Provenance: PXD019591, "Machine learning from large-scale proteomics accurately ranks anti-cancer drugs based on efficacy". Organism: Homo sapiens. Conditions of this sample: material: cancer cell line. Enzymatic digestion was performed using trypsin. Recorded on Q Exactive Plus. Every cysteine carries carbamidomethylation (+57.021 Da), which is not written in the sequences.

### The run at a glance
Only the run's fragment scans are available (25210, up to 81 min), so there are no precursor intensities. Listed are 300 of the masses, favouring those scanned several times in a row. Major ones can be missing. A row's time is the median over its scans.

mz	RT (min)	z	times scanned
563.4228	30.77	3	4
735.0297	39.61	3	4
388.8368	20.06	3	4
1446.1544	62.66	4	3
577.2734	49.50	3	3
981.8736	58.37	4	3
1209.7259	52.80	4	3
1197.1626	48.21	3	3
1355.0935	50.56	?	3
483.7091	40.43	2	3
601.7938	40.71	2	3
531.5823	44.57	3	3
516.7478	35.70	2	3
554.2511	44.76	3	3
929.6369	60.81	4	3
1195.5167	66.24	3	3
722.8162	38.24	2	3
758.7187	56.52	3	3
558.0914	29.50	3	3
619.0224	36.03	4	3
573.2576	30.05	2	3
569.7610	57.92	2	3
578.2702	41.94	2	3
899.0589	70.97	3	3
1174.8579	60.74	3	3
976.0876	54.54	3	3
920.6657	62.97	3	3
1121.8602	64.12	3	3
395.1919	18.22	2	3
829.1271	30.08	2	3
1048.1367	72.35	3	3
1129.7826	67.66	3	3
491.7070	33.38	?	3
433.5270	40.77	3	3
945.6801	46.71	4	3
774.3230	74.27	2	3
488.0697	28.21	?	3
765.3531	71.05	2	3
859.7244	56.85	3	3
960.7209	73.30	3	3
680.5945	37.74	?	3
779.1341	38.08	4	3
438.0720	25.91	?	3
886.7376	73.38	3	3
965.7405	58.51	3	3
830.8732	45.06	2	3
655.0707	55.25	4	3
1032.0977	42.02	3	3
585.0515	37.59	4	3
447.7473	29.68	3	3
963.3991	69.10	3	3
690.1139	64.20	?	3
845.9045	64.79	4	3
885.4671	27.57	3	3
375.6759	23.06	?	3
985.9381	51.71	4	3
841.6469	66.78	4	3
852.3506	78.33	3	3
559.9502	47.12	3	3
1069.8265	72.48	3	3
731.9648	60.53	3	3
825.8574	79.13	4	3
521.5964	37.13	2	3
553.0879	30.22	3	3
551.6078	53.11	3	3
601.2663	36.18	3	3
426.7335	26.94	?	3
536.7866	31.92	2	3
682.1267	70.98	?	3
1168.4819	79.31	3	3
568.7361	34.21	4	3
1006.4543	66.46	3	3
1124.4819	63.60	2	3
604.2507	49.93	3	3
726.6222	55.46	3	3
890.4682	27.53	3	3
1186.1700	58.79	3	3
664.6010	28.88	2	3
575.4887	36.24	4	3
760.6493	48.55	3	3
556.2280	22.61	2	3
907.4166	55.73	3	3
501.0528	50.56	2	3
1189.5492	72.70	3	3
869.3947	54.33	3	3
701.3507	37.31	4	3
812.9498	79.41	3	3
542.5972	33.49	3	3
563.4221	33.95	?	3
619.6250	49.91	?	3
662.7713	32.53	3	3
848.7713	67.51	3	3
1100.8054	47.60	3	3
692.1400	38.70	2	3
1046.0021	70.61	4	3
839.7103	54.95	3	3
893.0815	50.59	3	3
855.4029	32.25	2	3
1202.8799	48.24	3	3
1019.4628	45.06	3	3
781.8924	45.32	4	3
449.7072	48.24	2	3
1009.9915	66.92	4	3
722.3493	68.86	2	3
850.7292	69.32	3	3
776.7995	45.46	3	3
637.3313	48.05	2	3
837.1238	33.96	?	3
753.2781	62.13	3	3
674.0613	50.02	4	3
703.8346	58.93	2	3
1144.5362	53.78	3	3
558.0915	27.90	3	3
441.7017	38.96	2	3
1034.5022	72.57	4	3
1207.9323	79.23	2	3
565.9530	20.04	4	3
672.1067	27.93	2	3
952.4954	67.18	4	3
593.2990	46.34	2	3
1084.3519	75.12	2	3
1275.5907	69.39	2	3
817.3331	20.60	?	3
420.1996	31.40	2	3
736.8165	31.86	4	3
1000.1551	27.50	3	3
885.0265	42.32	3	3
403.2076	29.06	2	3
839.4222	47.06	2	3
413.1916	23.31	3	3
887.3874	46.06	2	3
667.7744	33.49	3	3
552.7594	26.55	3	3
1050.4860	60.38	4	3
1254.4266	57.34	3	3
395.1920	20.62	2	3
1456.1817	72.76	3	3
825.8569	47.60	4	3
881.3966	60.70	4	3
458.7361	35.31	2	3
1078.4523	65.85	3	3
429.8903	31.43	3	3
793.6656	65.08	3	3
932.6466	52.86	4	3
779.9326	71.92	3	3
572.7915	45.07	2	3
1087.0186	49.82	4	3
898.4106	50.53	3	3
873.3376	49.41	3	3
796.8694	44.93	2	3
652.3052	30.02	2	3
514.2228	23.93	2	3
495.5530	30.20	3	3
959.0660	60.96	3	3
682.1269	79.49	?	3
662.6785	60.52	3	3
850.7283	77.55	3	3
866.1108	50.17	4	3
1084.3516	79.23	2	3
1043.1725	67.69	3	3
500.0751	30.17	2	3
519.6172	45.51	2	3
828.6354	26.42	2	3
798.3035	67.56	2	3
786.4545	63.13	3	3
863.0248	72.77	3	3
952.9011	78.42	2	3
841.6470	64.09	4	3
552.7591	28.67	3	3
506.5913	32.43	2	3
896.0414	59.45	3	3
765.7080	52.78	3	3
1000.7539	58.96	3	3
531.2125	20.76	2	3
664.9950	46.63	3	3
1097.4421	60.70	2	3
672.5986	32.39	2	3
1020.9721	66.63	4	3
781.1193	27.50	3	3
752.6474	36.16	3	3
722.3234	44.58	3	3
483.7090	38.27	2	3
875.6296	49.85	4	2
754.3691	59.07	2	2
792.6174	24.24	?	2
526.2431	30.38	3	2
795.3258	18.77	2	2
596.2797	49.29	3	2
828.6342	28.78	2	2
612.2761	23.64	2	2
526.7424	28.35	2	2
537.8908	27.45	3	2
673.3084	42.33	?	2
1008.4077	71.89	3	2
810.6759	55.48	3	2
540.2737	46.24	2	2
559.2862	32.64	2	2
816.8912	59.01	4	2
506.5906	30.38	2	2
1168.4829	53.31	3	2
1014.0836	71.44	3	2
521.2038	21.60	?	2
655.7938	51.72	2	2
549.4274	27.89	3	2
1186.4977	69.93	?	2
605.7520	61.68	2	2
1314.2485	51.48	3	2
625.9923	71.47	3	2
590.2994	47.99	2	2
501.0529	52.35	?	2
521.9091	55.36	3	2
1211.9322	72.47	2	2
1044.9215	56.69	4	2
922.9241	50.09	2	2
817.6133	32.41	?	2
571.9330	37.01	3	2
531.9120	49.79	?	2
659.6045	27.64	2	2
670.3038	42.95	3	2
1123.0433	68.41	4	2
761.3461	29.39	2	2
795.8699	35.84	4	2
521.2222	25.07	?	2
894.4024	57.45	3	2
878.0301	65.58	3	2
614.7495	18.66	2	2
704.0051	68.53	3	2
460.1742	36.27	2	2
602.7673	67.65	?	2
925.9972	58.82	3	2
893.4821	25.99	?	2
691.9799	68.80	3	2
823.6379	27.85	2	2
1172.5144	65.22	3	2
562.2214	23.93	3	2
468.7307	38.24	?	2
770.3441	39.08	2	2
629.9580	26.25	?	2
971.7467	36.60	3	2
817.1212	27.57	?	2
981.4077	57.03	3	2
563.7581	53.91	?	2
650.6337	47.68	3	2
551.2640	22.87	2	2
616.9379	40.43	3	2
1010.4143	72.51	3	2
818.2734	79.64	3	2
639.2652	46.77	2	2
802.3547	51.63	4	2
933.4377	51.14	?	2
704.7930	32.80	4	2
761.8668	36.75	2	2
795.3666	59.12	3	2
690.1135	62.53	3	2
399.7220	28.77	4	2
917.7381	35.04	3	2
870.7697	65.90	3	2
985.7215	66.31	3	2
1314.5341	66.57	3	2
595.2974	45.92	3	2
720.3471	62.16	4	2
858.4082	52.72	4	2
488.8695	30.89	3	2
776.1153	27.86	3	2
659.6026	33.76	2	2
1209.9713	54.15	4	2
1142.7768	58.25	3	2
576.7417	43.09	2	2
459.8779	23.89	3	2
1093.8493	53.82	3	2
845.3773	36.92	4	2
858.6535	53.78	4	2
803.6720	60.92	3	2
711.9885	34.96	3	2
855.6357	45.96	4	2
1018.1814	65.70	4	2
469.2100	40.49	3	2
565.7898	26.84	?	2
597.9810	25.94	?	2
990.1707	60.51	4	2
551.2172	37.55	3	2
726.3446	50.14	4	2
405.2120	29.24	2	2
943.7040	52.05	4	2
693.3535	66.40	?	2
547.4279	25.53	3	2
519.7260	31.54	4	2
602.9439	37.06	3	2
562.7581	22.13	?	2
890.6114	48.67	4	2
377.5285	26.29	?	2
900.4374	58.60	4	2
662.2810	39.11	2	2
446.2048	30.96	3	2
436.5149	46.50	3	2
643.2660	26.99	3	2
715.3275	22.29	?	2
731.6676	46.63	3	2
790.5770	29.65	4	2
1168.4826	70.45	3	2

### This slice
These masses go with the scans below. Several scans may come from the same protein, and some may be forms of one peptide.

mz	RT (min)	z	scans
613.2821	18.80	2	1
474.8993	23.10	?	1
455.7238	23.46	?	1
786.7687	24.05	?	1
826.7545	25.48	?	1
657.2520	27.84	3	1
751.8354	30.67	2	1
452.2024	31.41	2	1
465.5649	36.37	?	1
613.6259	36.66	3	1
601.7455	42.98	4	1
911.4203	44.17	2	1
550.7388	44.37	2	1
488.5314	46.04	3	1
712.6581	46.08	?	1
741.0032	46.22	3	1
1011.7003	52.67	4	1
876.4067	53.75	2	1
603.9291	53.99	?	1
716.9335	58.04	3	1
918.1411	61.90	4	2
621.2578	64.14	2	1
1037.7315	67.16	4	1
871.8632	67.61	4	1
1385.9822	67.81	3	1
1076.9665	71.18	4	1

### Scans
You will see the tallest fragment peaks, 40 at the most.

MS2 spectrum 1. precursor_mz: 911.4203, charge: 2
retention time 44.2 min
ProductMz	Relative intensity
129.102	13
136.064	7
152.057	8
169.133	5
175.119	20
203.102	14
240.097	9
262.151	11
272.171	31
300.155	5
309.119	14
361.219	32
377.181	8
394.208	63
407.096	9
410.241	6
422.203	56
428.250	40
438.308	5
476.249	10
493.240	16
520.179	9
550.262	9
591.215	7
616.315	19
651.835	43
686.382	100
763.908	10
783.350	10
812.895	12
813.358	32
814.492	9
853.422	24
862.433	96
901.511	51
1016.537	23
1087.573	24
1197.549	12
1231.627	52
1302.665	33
Likeliest peptide: (-17.03)-QQS(+79.97)IAGSADSKPIDVSR [99%]
Protein: Aminoacyl tRNA synthase complex-interacting multifunctional protein 1 (AIMP1, Q12904)
Peak assignments: y6 = 686.382, precursor-98^2 = 862.433, b4-98 = 422.203, y12 = 1231.627, y8 = 901.511, y13^2 = 651.835, y13 = 1302.665, y3 = 361.219, y10 = 1087.573, y9 = 1016.537, y1 = 175.119, y12^2 = 616.315, b5-98 = 493.240, b3-98 = 309.119, y2 = 262.151, y4 = 476.249, b6-98 = 550.262, b4 = 520.179, b2 = 240.097, b3 = 407.096, b5 = 591.215

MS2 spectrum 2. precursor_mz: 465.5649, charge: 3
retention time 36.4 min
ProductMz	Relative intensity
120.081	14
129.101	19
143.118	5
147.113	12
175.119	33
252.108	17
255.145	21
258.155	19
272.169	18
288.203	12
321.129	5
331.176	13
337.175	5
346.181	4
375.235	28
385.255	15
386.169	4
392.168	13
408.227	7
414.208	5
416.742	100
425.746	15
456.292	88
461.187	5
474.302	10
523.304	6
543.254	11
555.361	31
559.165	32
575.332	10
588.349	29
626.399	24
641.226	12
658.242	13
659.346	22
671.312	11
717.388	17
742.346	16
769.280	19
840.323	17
Likeliest peptide: RTS(+79.97)SEQAVALPR [55%]; alternatively RTSS(+79.97)EQAVALPR [35%]
Localization is not certain.
Protein: Nuclear factor of activated T-cells, cytoplasmic 4 (NFATC4, Q14934)
Peak assignments, taking the likeliest candidate: y4 = 456.292, y1 = 175.119, y5 = 555.361, y6 = 626.399, y2-17 = 255.145, b6 = 769.280, b2 = 258.155, y2 = 272.169, b7 = 840.323, b7-98 = 742.346, y3 = 385.255, b5 = 641.226, b6-98 = 671.312, b5-98 = 543.254, b8-18^2 = 461.187, b4-98 = 414.208

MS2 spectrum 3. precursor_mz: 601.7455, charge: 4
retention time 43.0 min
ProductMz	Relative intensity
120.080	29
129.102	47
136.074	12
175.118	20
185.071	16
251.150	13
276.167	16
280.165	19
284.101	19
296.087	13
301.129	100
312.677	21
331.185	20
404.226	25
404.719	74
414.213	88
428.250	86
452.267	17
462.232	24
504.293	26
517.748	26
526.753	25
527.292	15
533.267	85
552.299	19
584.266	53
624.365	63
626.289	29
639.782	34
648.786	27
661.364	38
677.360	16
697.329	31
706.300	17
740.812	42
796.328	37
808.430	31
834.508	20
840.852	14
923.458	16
Likeliest peptide: YHLPDAES(+79.97)DEDEDFKEQTR [99%]
Protein: Septin-2 (SEPTIN2, Q15019)
Peak assignments: b2 = 301.129, b3 = 414.213, y4 = 533.267, y6^2 = 404.719, y9^2 = 584.266, y12-98^2 = 740.812, y5 = 661.364, y10-18^2 = 639.782, b6 = 697.329, y6 = 808.430, F immonium = 120.080, b5 = 626.289, y10^2 = 648.786, y8-18^2 = 517.748, y3 = 404.226, y8^2 = 526.753, y7^2 = 462.232, y5^2 = 331.185, y1 = 175.118, y11^2 = 706.300, y2 = 276.167, y7 = 923.458, y14-98^2 = 840.852, internal HL = 251.150, Y immonium = 136.074

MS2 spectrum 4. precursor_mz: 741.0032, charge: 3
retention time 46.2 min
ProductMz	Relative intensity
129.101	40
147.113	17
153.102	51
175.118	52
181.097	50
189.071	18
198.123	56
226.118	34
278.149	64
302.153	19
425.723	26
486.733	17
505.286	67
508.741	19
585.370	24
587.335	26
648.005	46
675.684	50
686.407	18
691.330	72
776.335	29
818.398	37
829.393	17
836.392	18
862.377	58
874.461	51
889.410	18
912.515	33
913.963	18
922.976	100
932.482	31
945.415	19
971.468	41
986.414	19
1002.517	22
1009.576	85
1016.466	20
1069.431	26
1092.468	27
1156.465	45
Likeliest peptide: T(+79.97)PPSTTVGSHS(+79.97)PPETPVLTR [40%]; alternatively T(+79.97)PPSTT(+79.97)VGSHSPPETPVLTR [25%]; alternatively T(+79.97)PPSTTVGS(+79.97)HSPPETPVLTR [15%]
Localization is not certain.
Protein: MYND-type zinc finger-containing chromatin reader ZMYND8 (ZMYND8, Q9ULU4)
Peak assignments, taking the likeliest candidate: y18-98^2 = 922.976, y9 = 1009.576, y9^2 = 505.286, b3-98 = 278.149, y1 = 175.118, y17-98^2 = 874.461, b2-98 = 181.097, y8 = 912.515, y5 = 585.370, y6 = 686.407, y15^2 = 829.393

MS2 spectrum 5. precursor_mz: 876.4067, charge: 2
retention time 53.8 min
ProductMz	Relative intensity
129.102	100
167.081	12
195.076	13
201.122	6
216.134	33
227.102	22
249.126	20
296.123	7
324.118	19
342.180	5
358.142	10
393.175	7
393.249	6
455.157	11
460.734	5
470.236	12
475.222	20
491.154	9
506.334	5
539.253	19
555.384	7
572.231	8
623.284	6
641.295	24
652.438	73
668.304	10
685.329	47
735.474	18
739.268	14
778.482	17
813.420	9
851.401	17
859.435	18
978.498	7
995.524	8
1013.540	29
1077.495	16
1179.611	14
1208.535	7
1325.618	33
Likeliest peptide: LSKPPFQTNPS(+79.97)PEMV [90%]
Protein: AT-rich interactive domain-containing protein 4B (ARID4B, Q4LE39)
Peak assignments: internal PPFQTN = 685.329, y12-98 = 1325.618, b9 = 1013.540, y6-98 = 641.295, y2 = 249.126, y4 = 475.222, y6 = 739.268, b11-98 = 1179.611, internal PPFQ = 470.236, internal PEM = 358.142, internal PS(+79.97)PE = 491.154, b9-18 = 995.524, b2 = 201.122, internal PPF = 342.180

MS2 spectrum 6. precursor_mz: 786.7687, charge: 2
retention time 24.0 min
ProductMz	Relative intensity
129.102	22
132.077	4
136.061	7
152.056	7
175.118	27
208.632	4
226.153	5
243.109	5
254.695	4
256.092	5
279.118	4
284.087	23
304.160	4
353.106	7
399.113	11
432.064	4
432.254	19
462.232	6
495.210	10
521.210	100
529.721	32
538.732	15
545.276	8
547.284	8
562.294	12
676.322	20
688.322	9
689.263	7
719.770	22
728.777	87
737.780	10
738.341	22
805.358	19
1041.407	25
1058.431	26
Likeliest peptide: (-17.03)-QGDDSS(+79.97)DEEDKER [90%]; alternatively (-17.03)-QGDDS(+79.97)SDEEDKER [5%]
Localization is not certain.
Protein: Syntaxin-4 (STX4, Q12846)
Peak assignments, taking the likeliest candidate: y1 = 175.118, b3 = 284.087, y5 = 676.322, y6 = 805.358, y3 = 432.254, b4 = 399.113, y8-98^2 = 495.210, precursor-98^2 = 737.780, y4 = 547.284, a3 = 256.092, y2 = 304.160

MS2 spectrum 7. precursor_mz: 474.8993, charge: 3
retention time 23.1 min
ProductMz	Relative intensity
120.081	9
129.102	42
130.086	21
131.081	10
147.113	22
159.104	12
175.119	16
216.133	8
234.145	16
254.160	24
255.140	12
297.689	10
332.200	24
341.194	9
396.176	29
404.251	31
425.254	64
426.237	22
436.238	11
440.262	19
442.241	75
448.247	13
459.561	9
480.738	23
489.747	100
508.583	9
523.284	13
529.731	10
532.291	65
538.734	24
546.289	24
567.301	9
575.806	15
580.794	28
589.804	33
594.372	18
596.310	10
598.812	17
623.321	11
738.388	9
Likeliest peptide: RPSRPS(+79.97)NSNISK [50%]; alternatively RPSRPSNS(+79.97)NISK [30%]; alternatively RPS(+79.97)RPSNSNISK [10%]
Localization is not certain.
Protein: Putative ATP-dependent RNA helicase DHX57 (DHX57, Q6P158)
Peak assignments, taking the likeliest candidate: b9-98^2 = 489.747, precursor-98^3 = 442.241, y1-18 = 129.102, b11-98^2 = 589.804, b2 = 254.160, b10-98^2 = 546.289, b9^2 = 538.734, y1 = 147.113, y1-17 = 130.086, y2 = 234.145, b9-18^2 = 529.731, b3 = 341.194, y2-18 = 216.133

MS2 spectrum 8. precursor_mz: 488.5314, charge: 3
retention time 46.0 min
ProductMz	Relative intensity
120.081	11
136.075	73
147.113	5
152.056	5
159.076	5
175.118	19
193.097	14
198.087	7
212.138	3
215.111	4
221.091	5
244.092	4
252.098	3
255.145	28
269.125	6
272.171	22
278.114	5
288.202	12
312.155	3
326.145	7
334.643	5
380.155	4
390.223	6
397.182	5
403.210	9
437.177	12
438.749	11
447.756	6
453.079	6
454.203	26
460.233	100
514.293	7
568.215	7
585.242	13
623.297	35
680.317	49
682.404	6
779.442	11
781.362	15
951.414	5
Likeliest peptide: GAS(+79.97)QAGMTGYGMPR [99%]
Protein: Transgelin-2 (TAGLN2, P37802) (or a close relative)
Peak assignments: y4 = 460.233, Y immonium = 136.075, y6 = 680.317, y5 = 623.297, y2-17 = 255.145, b6-98 = 454.203, y2 = 272.171, y1 = 175.118, y7 = 781.362, internal GY-28 = 193.097, b7-98 = 585.242, y3 = 403.210, b3-98 = 198.087, b4-98 = 326.145, internal TG = 159.076, b5-98 = 397.182, internal GY = 221.091, y9-18 = 951.414, internal GYG = 278.114, y5^2 = 312.155

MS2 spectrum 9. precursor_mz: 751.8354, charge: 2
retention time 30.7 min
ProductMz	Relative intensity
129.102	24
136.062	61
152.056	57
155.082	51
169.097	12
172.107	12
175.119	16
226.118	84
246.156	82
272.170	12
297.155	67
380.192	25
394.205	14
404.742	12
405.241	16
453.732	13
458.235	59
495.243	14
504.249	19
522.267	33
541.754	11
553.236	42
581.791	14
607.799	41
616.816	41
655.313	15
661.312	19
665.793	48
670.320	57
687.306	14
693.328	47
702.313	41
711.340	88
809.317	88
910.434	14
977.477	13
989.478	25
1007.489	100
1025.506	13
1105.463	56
Likeliest peptide: ATPGAPAQPSS(+79.97)PDAR [85%]; alternatively ATPGAPAQPS(+79.97)SPDAR [15%]
Localization is not certain.
Protein: Zinc finger and BTB domain-containing protein 7A (ZBTB7A, O95365)
Peak assignments, taking the likeliest candidate: y10-98 = 1007.489, y7-98 = 711.340, y7 = 809.317, internal QP = 226.118, y2 = 246.156, internal PAQ = 297.155, y4 = 458.235, y10 = 1105.463, b2-18 = 155.082, y13^2 = 665.793, y10^2 = 553.236, internal PGAPAQ = 522.267, b5-18 = 380.192, y10-98^2 = 504.249, y1 = 175.119, y9-98 = 910.434, internal PAQP = 394.205, internal AP = 169.097

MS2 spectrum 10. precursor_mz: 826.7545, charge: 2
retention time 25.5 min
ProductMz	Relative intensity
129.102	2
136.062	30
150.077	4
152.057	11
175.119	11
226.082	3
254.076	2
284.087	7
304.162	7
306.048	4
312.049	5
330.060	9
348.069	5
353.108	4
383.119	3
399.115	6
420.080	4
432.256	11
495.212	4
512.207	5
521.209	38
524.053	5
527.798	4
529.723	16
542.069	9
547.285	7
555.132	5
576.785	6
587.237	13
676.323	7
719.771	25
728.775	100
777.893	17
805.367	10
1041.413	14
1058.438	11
Against scan 6, this peptide measures about 79.97 Da heavier. Recurring here: scan 6's b3, b4, y1, y2, y3, y4, y5 and y6.
Likeliest peptide: (-17.03)-QGDDS(+79.97)S(+79.97)DEEDKER [99%]
Protein: Syntaxin-4 (STX4, Q12846)
Peak assignments: y3 = 432.256, y1 = 175.119, y6 = 805.367, y4 = 547.285, y5 = 676.323, b3 = 284.087, y2 = 304.162, b4 = 399.115, y8-98^2 = 495.212

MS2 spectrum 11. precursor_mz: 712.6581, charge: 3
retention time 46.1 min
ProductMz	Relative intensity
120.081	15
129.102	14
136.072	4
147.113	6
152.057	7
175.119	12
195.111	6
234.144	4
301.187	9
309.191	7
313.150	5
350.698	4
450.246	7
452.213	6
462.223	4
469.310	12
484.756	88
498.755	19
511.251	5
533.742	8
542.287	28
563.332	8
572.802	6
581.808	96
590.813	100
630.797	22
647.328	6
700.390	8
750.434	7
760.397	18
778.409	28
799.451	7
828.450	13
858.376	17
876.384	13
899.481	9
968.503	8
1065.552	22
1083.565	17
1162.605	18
Likeliest peptide: T(+79.97)PKDSPGIPPS(+79.97)AGAHQLFR [70%]; alternatively TPKDS(+79.97)PGIPPS(+79.97)AGAHQLFR [25%]
Localization is not certain.
Protein: Ribosomal protein S6 kinase alpha-1 (RPS6KA1, Q15418)
Peak assignments, taking the likeliest candidate: y11-98^2 = 581.808, y9-98^2 = 484.756, b8-98 = 778.409, y11^2 = 630.797, y10-98 = 1065.552, y11-98 = 1162.605, b8-18 = 858.376, F immonium = 120.081, y7 = 828.450, b8 = 876.384, y1 = 175.119, y8 = 899.481, y9^2 = 533.742, y5 = 700.390, y9-98 = 968.503, y4 = 563.332, y8^2 = 450.246, b3-98 = 309.191, internal PP = 195.111, b5-98 = 511.251, y5^2 = 350.698

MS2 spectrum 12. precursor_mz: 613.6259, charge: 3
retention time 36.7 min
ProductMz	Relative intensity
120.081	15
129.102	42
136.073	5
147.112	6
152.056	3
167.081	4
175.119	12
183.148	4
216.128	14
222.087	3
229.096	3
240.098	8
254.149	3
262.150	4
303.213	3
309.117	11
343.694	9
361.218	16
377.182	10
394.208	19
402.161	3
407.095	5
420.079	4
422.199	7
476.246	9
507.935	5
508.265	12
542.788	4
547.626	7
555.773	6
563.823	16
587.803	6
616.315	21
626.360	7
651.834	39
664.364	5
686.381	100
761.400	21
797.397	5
Compared with scan 1, the neutral mass is about 17.03 Da heavier. Shared peaks include that scan's y1, y2, y3, y4, y6, y12^2 and y13^2.
Likeliest peptide: QQS(+79.97)IAGSADSKPIDVSR [99%]
Protein: Aminoacyl tRNA synthase complex-interacting multifunctional protein 1 (AIMP1, Q12904)
Peak assignments: y6 = 686.381, y13^2 = 651.834, y12^2 = 616.315, y3 = 361.218, y1 = 175.119, y6^2 = 343.694, y4 = 476.246, b2-17 = 240.098, y11^2 = 587.803, b3-17 = 407.095, y2 = 262.150

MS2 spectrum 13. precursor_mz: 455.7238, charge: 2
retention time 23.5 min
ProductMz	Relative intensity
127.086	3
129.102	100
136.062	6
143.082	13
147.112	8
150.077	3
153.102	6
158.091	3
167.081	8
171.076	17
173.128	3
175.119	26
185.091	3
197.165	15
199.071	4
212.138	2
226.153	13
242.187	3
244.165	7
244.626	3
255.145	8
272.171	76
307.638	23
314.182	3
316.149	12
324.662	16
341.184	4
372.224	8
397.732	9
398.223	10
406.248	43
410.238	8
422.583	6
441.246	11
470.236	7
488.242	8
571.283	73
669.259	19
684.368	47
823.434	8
Likeliest peptide: KIT(+79.97)ESPR [75%]; alternatively KITES(+79.97)PR [25%]
Localization is not certain.
Protein: TP53-binding protein 1 (TP53BP1, Q12888)
Peak assignments, taking the likeliest candidate: y2 = 272.171, y5-98 = 571.283, y6-98 = 684.368, y1 = 175.119, y5 = 669.259, y4 = 488.242, y2-17 = 255.145, internal SP-18 = 167.081, y4-18 = 470.236, y4^2 = 244.626, y1-17 = 158.091, b2 = 242.187, internal SP = 185.091

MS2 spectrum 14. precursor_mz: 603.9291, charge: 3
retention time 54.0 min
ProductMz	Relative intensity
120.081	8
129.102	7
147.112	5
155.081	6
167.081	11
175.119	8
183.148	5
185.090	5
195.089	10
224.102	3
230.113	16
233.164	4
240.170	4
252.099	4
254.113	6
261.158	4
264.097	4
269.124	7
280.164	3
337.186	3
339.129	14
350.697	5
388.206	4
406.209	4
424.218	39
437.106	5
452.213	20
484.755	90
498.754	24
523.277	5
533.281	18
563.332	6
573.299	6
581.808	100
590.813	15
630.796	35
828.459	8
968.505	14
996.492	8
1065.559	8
Likeliest peptide: DS(+79.97)PGIPPS(+79.97)AGAHQLFR [99%]
Protein: Ribosomal protein S6 kinase alpha-1 (RPS6KA1, Q15418)
Peak assignments: y11-98^2 = 581.808, y9-98^2 = 484.755, y11^2 = 630.796, b5-98 = 452.213, y10-98^2 = 533.281, y9-98 = 968.505, b4-98 = 339.129, y10-98 = 1065.559, y1 = 175.119, F immonium = 120.081, y7 = 828.459, y4 = 563.332, internal PG = 155.081, y5^2 = 350.697, b4 = 437.106, internal LF = 261.158, y7-17^2 = 406.209, internal LF-28 = 233.164

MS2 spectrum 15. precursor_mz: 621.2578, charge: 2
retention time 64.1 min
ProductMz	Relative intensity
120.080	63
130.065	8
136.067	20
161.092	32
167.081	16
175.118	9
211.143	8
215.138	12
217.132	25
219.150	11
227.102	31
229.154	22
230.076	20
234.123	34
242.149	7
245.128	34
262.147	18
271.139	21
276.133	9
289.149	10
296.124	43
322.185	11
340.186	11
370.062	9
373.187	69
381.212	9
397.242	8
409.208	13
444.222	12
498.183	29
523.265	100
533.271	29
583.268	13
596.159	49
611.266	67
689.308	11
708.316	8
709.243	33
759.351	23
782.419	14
Likeliest peptide: SDS(+79.97)PEIPFQAA [70%]; alternatively S(+79.97)DSPEIPFQAA [25%]
Localization is not certain.
Protein: TP53-binding protein 1 (TP53BP1, Q12888)
Peak assignments, taking the likeliest candidate: internal PFQ = 373.187, b6-98 = 611.266, F immonium = 120.080, b5 = 596.159, b6 = 709.243, y2 = 161.092, y5 = 533.271, b5-98 = 498.183, y3-18 = 271.139, internal PFQA = 444.222, internal PEI = 340.186, y3 = 289.149, b3 = 370.062, b7-98 = 708.316

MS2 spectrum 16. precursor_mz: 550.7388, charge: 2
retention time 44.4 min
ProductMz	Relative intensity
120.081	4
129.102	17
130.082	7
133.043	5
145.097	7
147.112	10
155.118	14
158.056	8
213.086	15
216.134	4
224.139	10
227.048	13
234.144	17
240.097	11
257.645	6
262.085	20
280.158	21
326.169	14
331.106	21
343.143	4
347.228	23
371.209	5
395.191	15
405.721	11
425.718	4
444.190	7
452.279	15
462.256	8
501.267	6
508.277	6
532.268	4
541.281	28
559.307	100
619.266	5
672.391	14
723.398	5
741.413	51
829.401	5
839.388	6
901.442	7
Likeliest peptide: TCS(+79.97)LPDLSK [99%]
Protein: Serine/threonine-protein kinase Nek1 (NEK1, Q96PY6)
Peak assignments: y5 = 559.307, y7-98 = 741.413, y3 = 347.228, b3-98 = 331.106, y5^2 = 280.158, b2 = 262.085, y2 = 234.144, y1-18 = 129.102, internal PD = 213.086, y6 = 672.391, internal LPD = 326.169, y1 = 147.112, y4 = 462.256, b4-98 = 444.190, y8-98 = 901.442, y7 = 839.388, y7-98^2 = 371.209, C(cam) immonium = 133.043, y2-18 = 216.134

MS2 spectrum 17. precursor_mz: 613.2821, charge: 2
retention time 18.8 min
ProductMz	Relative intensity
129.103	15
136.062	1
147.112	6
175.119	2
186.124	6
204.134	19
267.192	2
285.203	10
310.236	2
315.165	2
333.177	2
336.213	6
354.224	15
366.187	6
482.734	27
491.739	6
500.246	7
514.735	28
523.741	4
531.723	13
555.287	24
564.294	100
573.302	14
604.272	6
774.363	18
Likeliest peptide: RKS(+79.97)PENTEGK [99%]
Protein: High mobility group nucleosome-binding domain-containing protein 3 (HMGN3, Q15651)
Peak assignments: precursor-98^2 = 564.294, y2 = 204.134, y7 = 774.363, y1-18 = 129.103, b3-98 = 354.224, b2 = 285.203, precursor-18^2 = 604.272, y1 = 147.112, y2-18 = 186.124, y3-18 = 315.165, b2-18 = 267.192, y3 = 333.177

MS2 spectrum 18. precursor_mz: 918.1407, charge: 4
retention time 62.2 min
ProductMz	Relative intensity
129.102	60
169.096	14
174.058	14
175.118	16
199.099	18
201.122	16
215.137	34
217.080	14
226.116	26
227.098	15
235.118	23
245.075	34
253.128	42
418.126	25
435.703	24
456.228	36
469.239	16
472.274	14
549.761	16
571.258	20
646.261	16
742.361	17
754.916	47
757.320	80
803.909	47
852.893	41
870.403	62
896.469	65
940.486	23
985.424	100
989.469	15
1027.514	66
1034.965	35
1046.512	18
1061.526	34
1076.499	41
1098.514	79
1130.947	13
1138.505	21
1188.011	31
Likeliest peptide: GKDETDS(+79.97)PTVHLGLDS(+79.97)DSESELVIDLGEDHSGR [25%]; alternatively GKDETDS(+79.97)PTVHLGLDSDSES(+79.97)ELVIDLGEDHSGR [20%]; alternatively GKDETDS(+79.97)PTVHLGLDSDS(+79.97)ESELVIDLGEDHSGR [20%]; alternatively GKDETDS(+79.97)PT(+79.97)VHLGLDSDSESELVIDLGEDHSGR [5%]
Localization is not certain.
Protein: MYND-type zinc finger-containing chromatin reader ZMYND8 (ZMYND8, Q9ULU4), if the peptide is right
Peak assignments, taking the likeliest candidate: y9 = 985.424, y7 = 757.320, y10 = 1098.514, y8 = 870.403, y4 = 456.228, b22-98^2 = 1188.011, y8^2 = 435.703, y5 = 571.258, y10^2 = 549.761, b6 = 646.261, y1 = 175.118, b2-17 = 169.096

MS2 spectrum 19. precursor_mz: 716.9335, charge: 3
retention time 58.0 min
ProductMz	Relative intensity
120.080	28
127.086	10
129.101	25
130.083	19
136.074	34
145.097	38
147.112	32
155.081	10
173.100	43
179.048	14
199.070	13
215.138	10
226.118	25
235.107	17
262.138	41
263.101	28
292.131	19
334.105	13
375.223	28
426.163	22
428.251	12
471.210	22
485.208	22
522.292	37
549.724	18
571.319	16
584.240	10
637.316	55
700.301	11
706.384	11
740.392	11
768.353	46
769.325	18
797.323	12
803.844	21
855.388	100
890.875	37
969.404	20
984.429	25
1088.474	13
Likeliest peptide: AT(+79.97)SSHFSAS(+79.97)EESMDFLDK [30%]; alternatively ATSSHFS(+79.97)AS(+79.97)EESMDFLDK [20%]; alternatively ATS(+79.97)SHFSAS(+79.97)EESMDFLDK [15%]; alternatively ATSS(+79.97)HFSAS(+79.97)EESMDFLDK [15%]
Localization is not certain.
Protein: MYND-type zinc finger-containing chromatin reader ZMYND8 (ZMYND8, Q9ULU4)
Peak assignments, taking the likeliest candidate: y7 = 855.388, y5 = 637.316, y6 = 768.353, y2 = 262.138, y4 = 522.292, y1 = 147.112, F immonium = 120.080, internal DF = 263.101, y3 = 375.223, y8 = 984.429, y1-18 = 129.101, internal FS = 235.107, internal SMD = 334.105, b7-98 = 700.301, b2-98 = 155.081

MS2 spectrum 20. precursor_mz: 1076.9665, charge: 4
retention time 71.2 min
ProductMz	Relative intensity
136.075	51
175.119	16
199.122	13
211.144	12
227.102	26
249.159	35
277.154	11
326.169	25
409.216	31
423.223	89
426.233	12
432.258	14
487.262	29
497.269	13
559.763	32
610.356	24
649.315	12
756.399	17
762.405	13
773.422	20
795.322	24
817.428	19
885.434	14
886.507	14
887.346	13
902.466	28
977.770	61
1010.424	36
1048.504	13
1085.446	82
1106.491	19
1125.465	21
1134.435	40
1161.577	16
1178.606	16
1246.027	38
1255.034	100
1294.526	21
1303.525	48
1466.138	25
Likeliest peptide: YLPLNTALYEPPLDPELPALDS(+79.97)DGDS(+79.97)DDGEDGRGDEKR [90%]
Protein: PHD finger protein 10 (PHF10, Q8WUB8)
Peak assignments: internal PPLD = 423.223, Y immonium = 136.075, y21-98^2 = 1134.435, a2 = 249.159, y10^2 = 559.763, y7^2 = 409.216, internal PLD = 326.169, y15-98^2 = 795.322, internal PLNTAL = 610.356, b7 = 773.422, y7 = 817.428, b7-17 = 756.399, b10 = 1178.606, y1 = 175.119, b10-17 = 1161.577, y3 = 432.258, b8 = 886.507, internal PLNTA = 497.269, internal PPLDPE = 649.315, internal PLNT = 426.233, b2 = 277.154

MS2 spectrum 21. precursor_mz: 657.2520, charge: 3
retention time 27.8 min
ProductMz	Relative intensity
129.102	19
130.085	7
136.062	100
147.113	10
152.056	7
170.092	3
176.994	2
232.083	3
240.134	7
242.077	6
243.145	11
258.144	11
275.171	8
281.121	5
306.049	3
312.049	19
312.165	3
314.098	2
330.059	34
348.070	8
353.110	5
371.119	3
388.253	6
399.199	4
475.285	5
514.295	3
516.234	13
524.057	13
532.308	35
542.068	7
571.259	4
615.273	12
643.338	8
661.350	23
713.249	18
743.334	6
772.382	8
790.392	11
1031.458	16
Likeliest peptide: KNS(+79.97)STDQGS(+79.97)DEEGSLQK [60%]; alternatively KNSS(+79.97)TDQGS(+79.97)DEEGSLQK [35%]; alternatively KNSST(+79.97)DQGS(+79.97)DEEGSLQK [5%]
Localization is not certain.
Protein: General transcription factor 3C polypeptide 1 (GTF3C1, Q12789)
Peak assignments, taking the likeliest candidate: y5 = 532.308, y6 = 661.350, y1-18 = 129.102, b6 = 713.249, y10-98 = 1031.458, y10-98^2 = 516.234, b6-98 = 615.273, y7 = 790.392, y2-17 = 258.144, b2 = 243.145, y1 = 147.113, y2 = 275.171, y7-18 = 772.382, y6-18 = 643.338, y1-17 = 130.085, b7-98 = 743.334, y3 = 388.253, y4 = 475.285, b4-98 = 399.199, b3-98 = 312.165, y5-18 = 514.295

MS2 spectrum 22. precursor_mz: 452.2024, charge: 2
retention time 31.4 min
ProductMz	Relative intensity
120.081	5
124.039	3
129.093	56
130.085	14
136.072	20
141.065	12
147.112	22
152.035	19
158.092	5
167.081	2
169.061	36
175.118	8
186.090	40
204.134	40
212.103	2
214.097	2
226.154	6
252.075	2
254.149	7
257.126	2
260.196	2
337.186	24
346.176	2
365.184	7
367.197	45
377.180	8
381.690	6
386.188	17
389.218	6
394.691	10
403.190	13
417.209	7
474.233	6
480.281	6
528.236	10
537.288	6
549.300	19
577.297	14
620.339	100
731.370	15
Likeliest peptide: GQAS(+79.97)LYGK [99%]
Protein: SWI/SNF complex subunit SMARCC1 (SMARCC1, Q92922)
Peak assignments: y6-98 = 620.339, y3 = 367.197, b2 = 186.090, y2 = 204.134, b2-17 = 169.061, y1 = 147.112, y5-98 = 549.300, y1-17 = 130.085, y4 = 480.281, a2 = 158.092, b3 = 257.126

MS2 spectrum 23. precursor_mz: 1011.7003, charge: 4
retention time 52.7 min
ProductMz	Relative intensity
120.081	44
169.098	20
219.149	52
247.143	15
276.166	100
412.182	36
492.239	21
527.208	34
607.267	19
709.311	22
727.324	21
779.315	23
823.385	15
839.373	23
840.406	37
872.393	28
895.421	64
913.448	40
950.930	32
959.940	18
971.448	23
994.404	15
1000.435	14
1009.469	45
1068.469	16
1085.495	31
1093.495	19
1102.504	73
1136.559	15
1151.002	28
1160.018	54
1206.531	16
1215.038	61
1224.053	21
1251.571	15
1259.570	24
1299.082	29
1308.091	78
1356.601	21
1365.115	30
Likeliest peptide: FVPAENDSILMNPAQDGEVQLS(+79.97)QNDDKTKGDDTDTR [90%]
Protein: TP53-binding protein 1 (TP53BP1, Q12888)
Peak assignments: y2 = 276.166, y24-98^2 = 1308.091, y20-98^2 = 1102.504, y21-98^2 = 1160.018, a2 = 219.149, y18-98^2 = 1009.469, F immonium = 120.081, internal PAEN = 412.182, internal PAEND = 527.208, y25-98^2 = 1365.115, y23-98^2 = 1259.570, y15-98^2 = 839.373, y7 = 779.315, y4 = 492.239, y22-98^2 = 1224.053, internal PA = 169.098, y5 = 607.267, y17-98^2 = 959.940, b2 = 247.143, y10 = 1136.559, y11 = 1251.571

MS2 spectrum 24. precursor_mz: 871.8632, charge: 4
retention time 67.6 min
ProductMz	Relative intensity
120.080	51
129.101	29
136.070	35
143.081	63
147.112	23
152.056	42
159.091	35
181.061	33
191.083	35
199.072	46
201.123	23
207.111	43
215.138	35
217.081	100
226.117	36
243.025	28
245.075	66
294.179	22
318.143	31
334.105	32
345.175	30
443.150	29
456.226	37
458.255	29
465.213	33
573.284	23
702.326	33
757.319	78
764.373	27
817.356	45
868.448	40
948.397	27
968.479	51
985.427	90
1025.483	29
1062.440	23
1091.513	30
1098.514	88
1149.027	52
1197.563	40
Likeliest peptide: DETDS(+79.97)PTVHLGLDSDS(+79.97)ESELVIDLGEDHSGR [15%]; alternatively DETDS(+79.97)PTVHLGLDS(+79.97)DSESELVIDLGEDHSGR [10%]; alternatively DETDS(+79.97)PTVHLGLDSDSES(+79.97)ELVIDLGEDHSGR [10%]
Localization is not certain.
Protein: MYND-type zinc finger-containing chromatin reader ZMYND8 (ZMYND8, Q9ULU4), if the peptide is right
Peak assignments, taking the likeliest candidate: a2 = 217.081, y9 = 985.427, y10 = 1098.514, y7 = 757.319, b2 = 245.075, y11 = 1197.563, y4 = 456.226

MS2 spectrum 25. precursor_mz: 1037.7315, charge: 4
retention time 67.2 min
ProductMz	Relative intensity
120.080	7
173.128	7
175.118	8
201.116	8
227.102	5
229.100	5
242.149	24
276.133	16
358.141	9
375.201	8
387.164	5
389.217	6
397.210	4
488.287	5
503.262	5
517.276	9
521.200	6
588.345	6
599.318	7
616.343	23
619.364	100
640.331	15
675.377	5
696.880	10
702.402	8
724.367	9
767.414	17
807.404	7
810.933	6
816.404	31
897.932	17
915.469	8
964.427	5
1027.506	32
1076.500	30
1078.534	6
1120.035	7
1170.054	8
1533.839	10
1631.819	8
Likeliest peptide: LQFQVPEGLCASS(+79.97)PTLTSPMEYPSPVNSLHT(+79.97)PPLHR [45%]; alternatively LQFQVPEGLCASSPTLTS(+79.97)PMEYPSPVNSLHT(+79.97)PPLHR [15%]; alternatively LQFQVPEGLCAS(+79.97)SPTLTSPMEYPSPVNSLHT(+79.97)PPLHR [10%]; alternatively LQFQVPEGLCASSPT(+79.97)LTSPMEYPSPVNSLHT(+79.97)PPLHR [5%]
Localization is not certain.
Protein: Protein-tyrosine kinase 2-beta (PTK2B, Q14289), if the peptide is right
Peak assignments, taking the likeliest candidate: y5 = 619.364, y18-98^2 = 1027.506, y14^2 = 816.404, y18^2 = 1076.500, b2 = 242.149, b5 = 616.343, y15^2 = 897.932, y14-98^2 = 767.414, internal QF = 276.133, y14-98 = 1533.839, internal PME = 358.141, y12^2 = 724.367, b4 = 517.276, y6-98 = 702.402, y14 = 1631.819, y1 = 175.118, internal FQV = 375.201, y14-18^2 = 807.404, F immonium = 120.080, b5-17 = 599.318, b3 = 389.217, a5 = 588.345, internal PE = 227.102, internal QFQV = 503.262, y12-98^2 = 675.377, internal PM = 229.100

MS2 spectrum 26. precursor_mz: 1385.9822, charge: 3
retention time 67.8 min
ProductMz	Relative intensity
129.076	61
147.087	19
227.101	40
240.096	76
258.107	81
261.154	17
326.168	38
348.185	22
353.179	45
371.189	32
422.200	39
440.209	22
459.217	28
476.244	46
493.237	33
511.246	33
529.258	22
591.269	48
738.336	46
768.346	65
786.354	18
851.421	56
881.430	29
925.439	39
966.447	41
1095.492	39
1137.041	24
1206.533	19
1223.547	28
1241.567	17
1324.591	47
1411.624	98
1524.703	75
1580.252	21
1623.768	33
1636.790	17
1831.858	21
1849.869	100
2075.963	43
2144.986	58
Likeliest peptide: EQLSAQELMESGLQIQKS(+79.97)PEPEVLSTQEDLFDQSNK [98%]
Protein: TP53-binding protein 1 (TP53BP1, Q12888)
Peak assignments: y16 = 1849.869, y12 = 1411.624, b2 = 258.107, b2-18 = 240.096, y13 = 1524.703, b7-18 = 768.346, y19-98 = 2144.986, y7 = 851.421, y5 = 591.269, y11 = 1324.591, y4 = 476.244, y6 = 738.336, b3-18 = 353.179, y18 = 2075.963, y8 = 966.447, internal PE = 227.101, y16^2 = 925.439, y9 = 1095.492, internal PEV = 326.168, b5-18 = 511.246, y14 = 1623.768, b3 = 371.189, b8-18 = 881.430, y10 = 1223.547, y4-17 = 459.217, y20-98^2 = 1137.041, b4-18 = 440.209, b5 = 529.258, y3 = 348.185, y28-98^2 = 1580.252, y16-18 = 1831.858, b7 = 786.354, y2 = 261.154, y29-98^2 = 1636.790

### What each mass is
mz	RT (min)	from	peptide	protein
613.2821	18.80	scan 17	RKS(+79.97)PENTEGK	HMGN3
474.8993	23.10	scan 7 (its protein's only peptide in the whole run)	RPSRPS(+79.97)NSNISK (site uncertain)	DHX57 (rests on one peptide)
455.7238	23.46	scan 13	KIT(+79.97)ESPR (site uncertain)	TP53BP1
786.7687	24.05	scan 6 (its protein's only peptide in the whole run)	(-17.03)-QGDDSS(+79.97)DEEDKER (site uncertain)	STX4 (rests on one peptide)
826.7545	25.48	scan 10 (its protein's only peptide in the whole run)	(-17.03)-QGDDS(+79.97)S(+79.97)DEEDKER	STX4 (rests on one peptide)
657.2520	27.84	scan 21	KNS(+79.97)STDQGS(+79.97)DEEGSLQK (site uncertain)	GTF3C1
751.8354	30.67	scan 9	ATPGAPAQPSS(+79.97)PDAR (site uncertain)	ZBTB7A
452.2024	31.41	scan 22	GQAS(+79.97)LYGK	SMARCC1
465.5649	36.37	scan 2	RTS(+79.97)SEQAVALPR (site uncertain)	NFATC4
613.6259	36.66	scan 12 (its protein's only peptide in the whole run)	QQS(+79.97)IAGSADSKPIDVSR	AIMP1 (rests on one peptide)
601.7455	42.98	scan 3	YHLPDAES(+79.97)DEDEDFKEQTR	SEPTIN2
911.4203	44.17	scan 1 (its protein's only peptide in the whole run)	(-17.03)-QQS(+79.97)IAGSADSKPIDVSR	AIMP1 (rests on one peptide)
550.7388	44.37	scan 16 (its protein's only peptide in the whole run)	TCS(+79.97)LPDLSK	NEK1 (rests on one peptide)
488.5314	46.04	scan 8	GAS(+79.97)QAGMTGYGMPR	TAGLN2 (or a close relative)
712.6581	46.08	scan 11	T(+79.97)PKDSPGIPPS(+79.97)AGAHQLFR (site uncertain)	RPS6KA1
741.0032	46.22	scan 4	T(+79.97)PPSTTVGSHS(+79.97)PPETPVLTR (site uncertain)	ZMYND8
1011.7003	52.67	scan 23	FVPAENDSILMNPAQDGEVQLS(+79.97)QNDDKTKGDDTDTR	TP53BP1
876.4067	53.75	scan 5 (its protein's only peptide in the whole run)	LSKPPFQTNPS(+79.97)PEMV	ARID4B (rests on one peptide)
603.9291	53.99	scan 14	DS(+79.97)PGIPPS(+79.97)AGAHQLFR	RPS6KA1
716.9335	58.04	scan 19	AT(+79.97)SSHFSAS(+79.97)EESMDFLDK (site uncertain)	ZMYND8
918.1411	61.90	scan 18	GKDETDS(+79.97)PTVHLGLDS(+79.97)DSESELVIDLGEDHSGR (only a guess)	ZMYND8, if the peptide is right
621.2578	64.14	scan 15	SDS(+79.97)PEIPFQAA (site uncertain)	TP53BP1
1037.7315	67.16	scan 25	LQFQVPEGLCASS(+79.97)PTLTSPMEYPSPVNSLHT(+79.97)PPLHR (only a guess)	PTK2B, if the peptide is right
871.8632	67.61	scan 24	DETDS(+79.97)PTVHLGLDSDS(+79.97)ESELVIDLGEDHSGR (only a guess)	ZMYND8, if the peptide is right
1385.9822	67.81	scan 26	EQLSAQELMESGLQIQKS(+79.97)PEPEVLSTQEDLFDQSNK	TP53BP1
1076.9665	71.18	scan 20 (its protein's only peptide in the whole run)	YLPLNTALYEPPLDPELPALDS(+79.97)DGDS(+79.97)DDGEDGRGDEKR	PHF10 (rests on one peptide)

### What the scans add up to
- Scans 4 and 19: 2 peptides of MYND-type zinc finger-containing chromatin reader ZMYND8 (ZMYND8, Q9ULU4). These scans cover residues 454-471 and 746-765 of its 1186 residues. Scans 18 and 24 may belong here too.
- Scans 11 and 14: 2 peptides of Ribosomal protein S6 kinase alpha-1 (RPS6KA1, Q15418). These scans cover residues 359-377 of its 735 residues.
- Scans 13, 15, 23 and 26: 4 peptides of TP53-binding protein 1 (TP53BP1, Q12888). These scans cover residues 277-312, 559-594, 1460-1470 and 1652-1658 of its 1972 residues.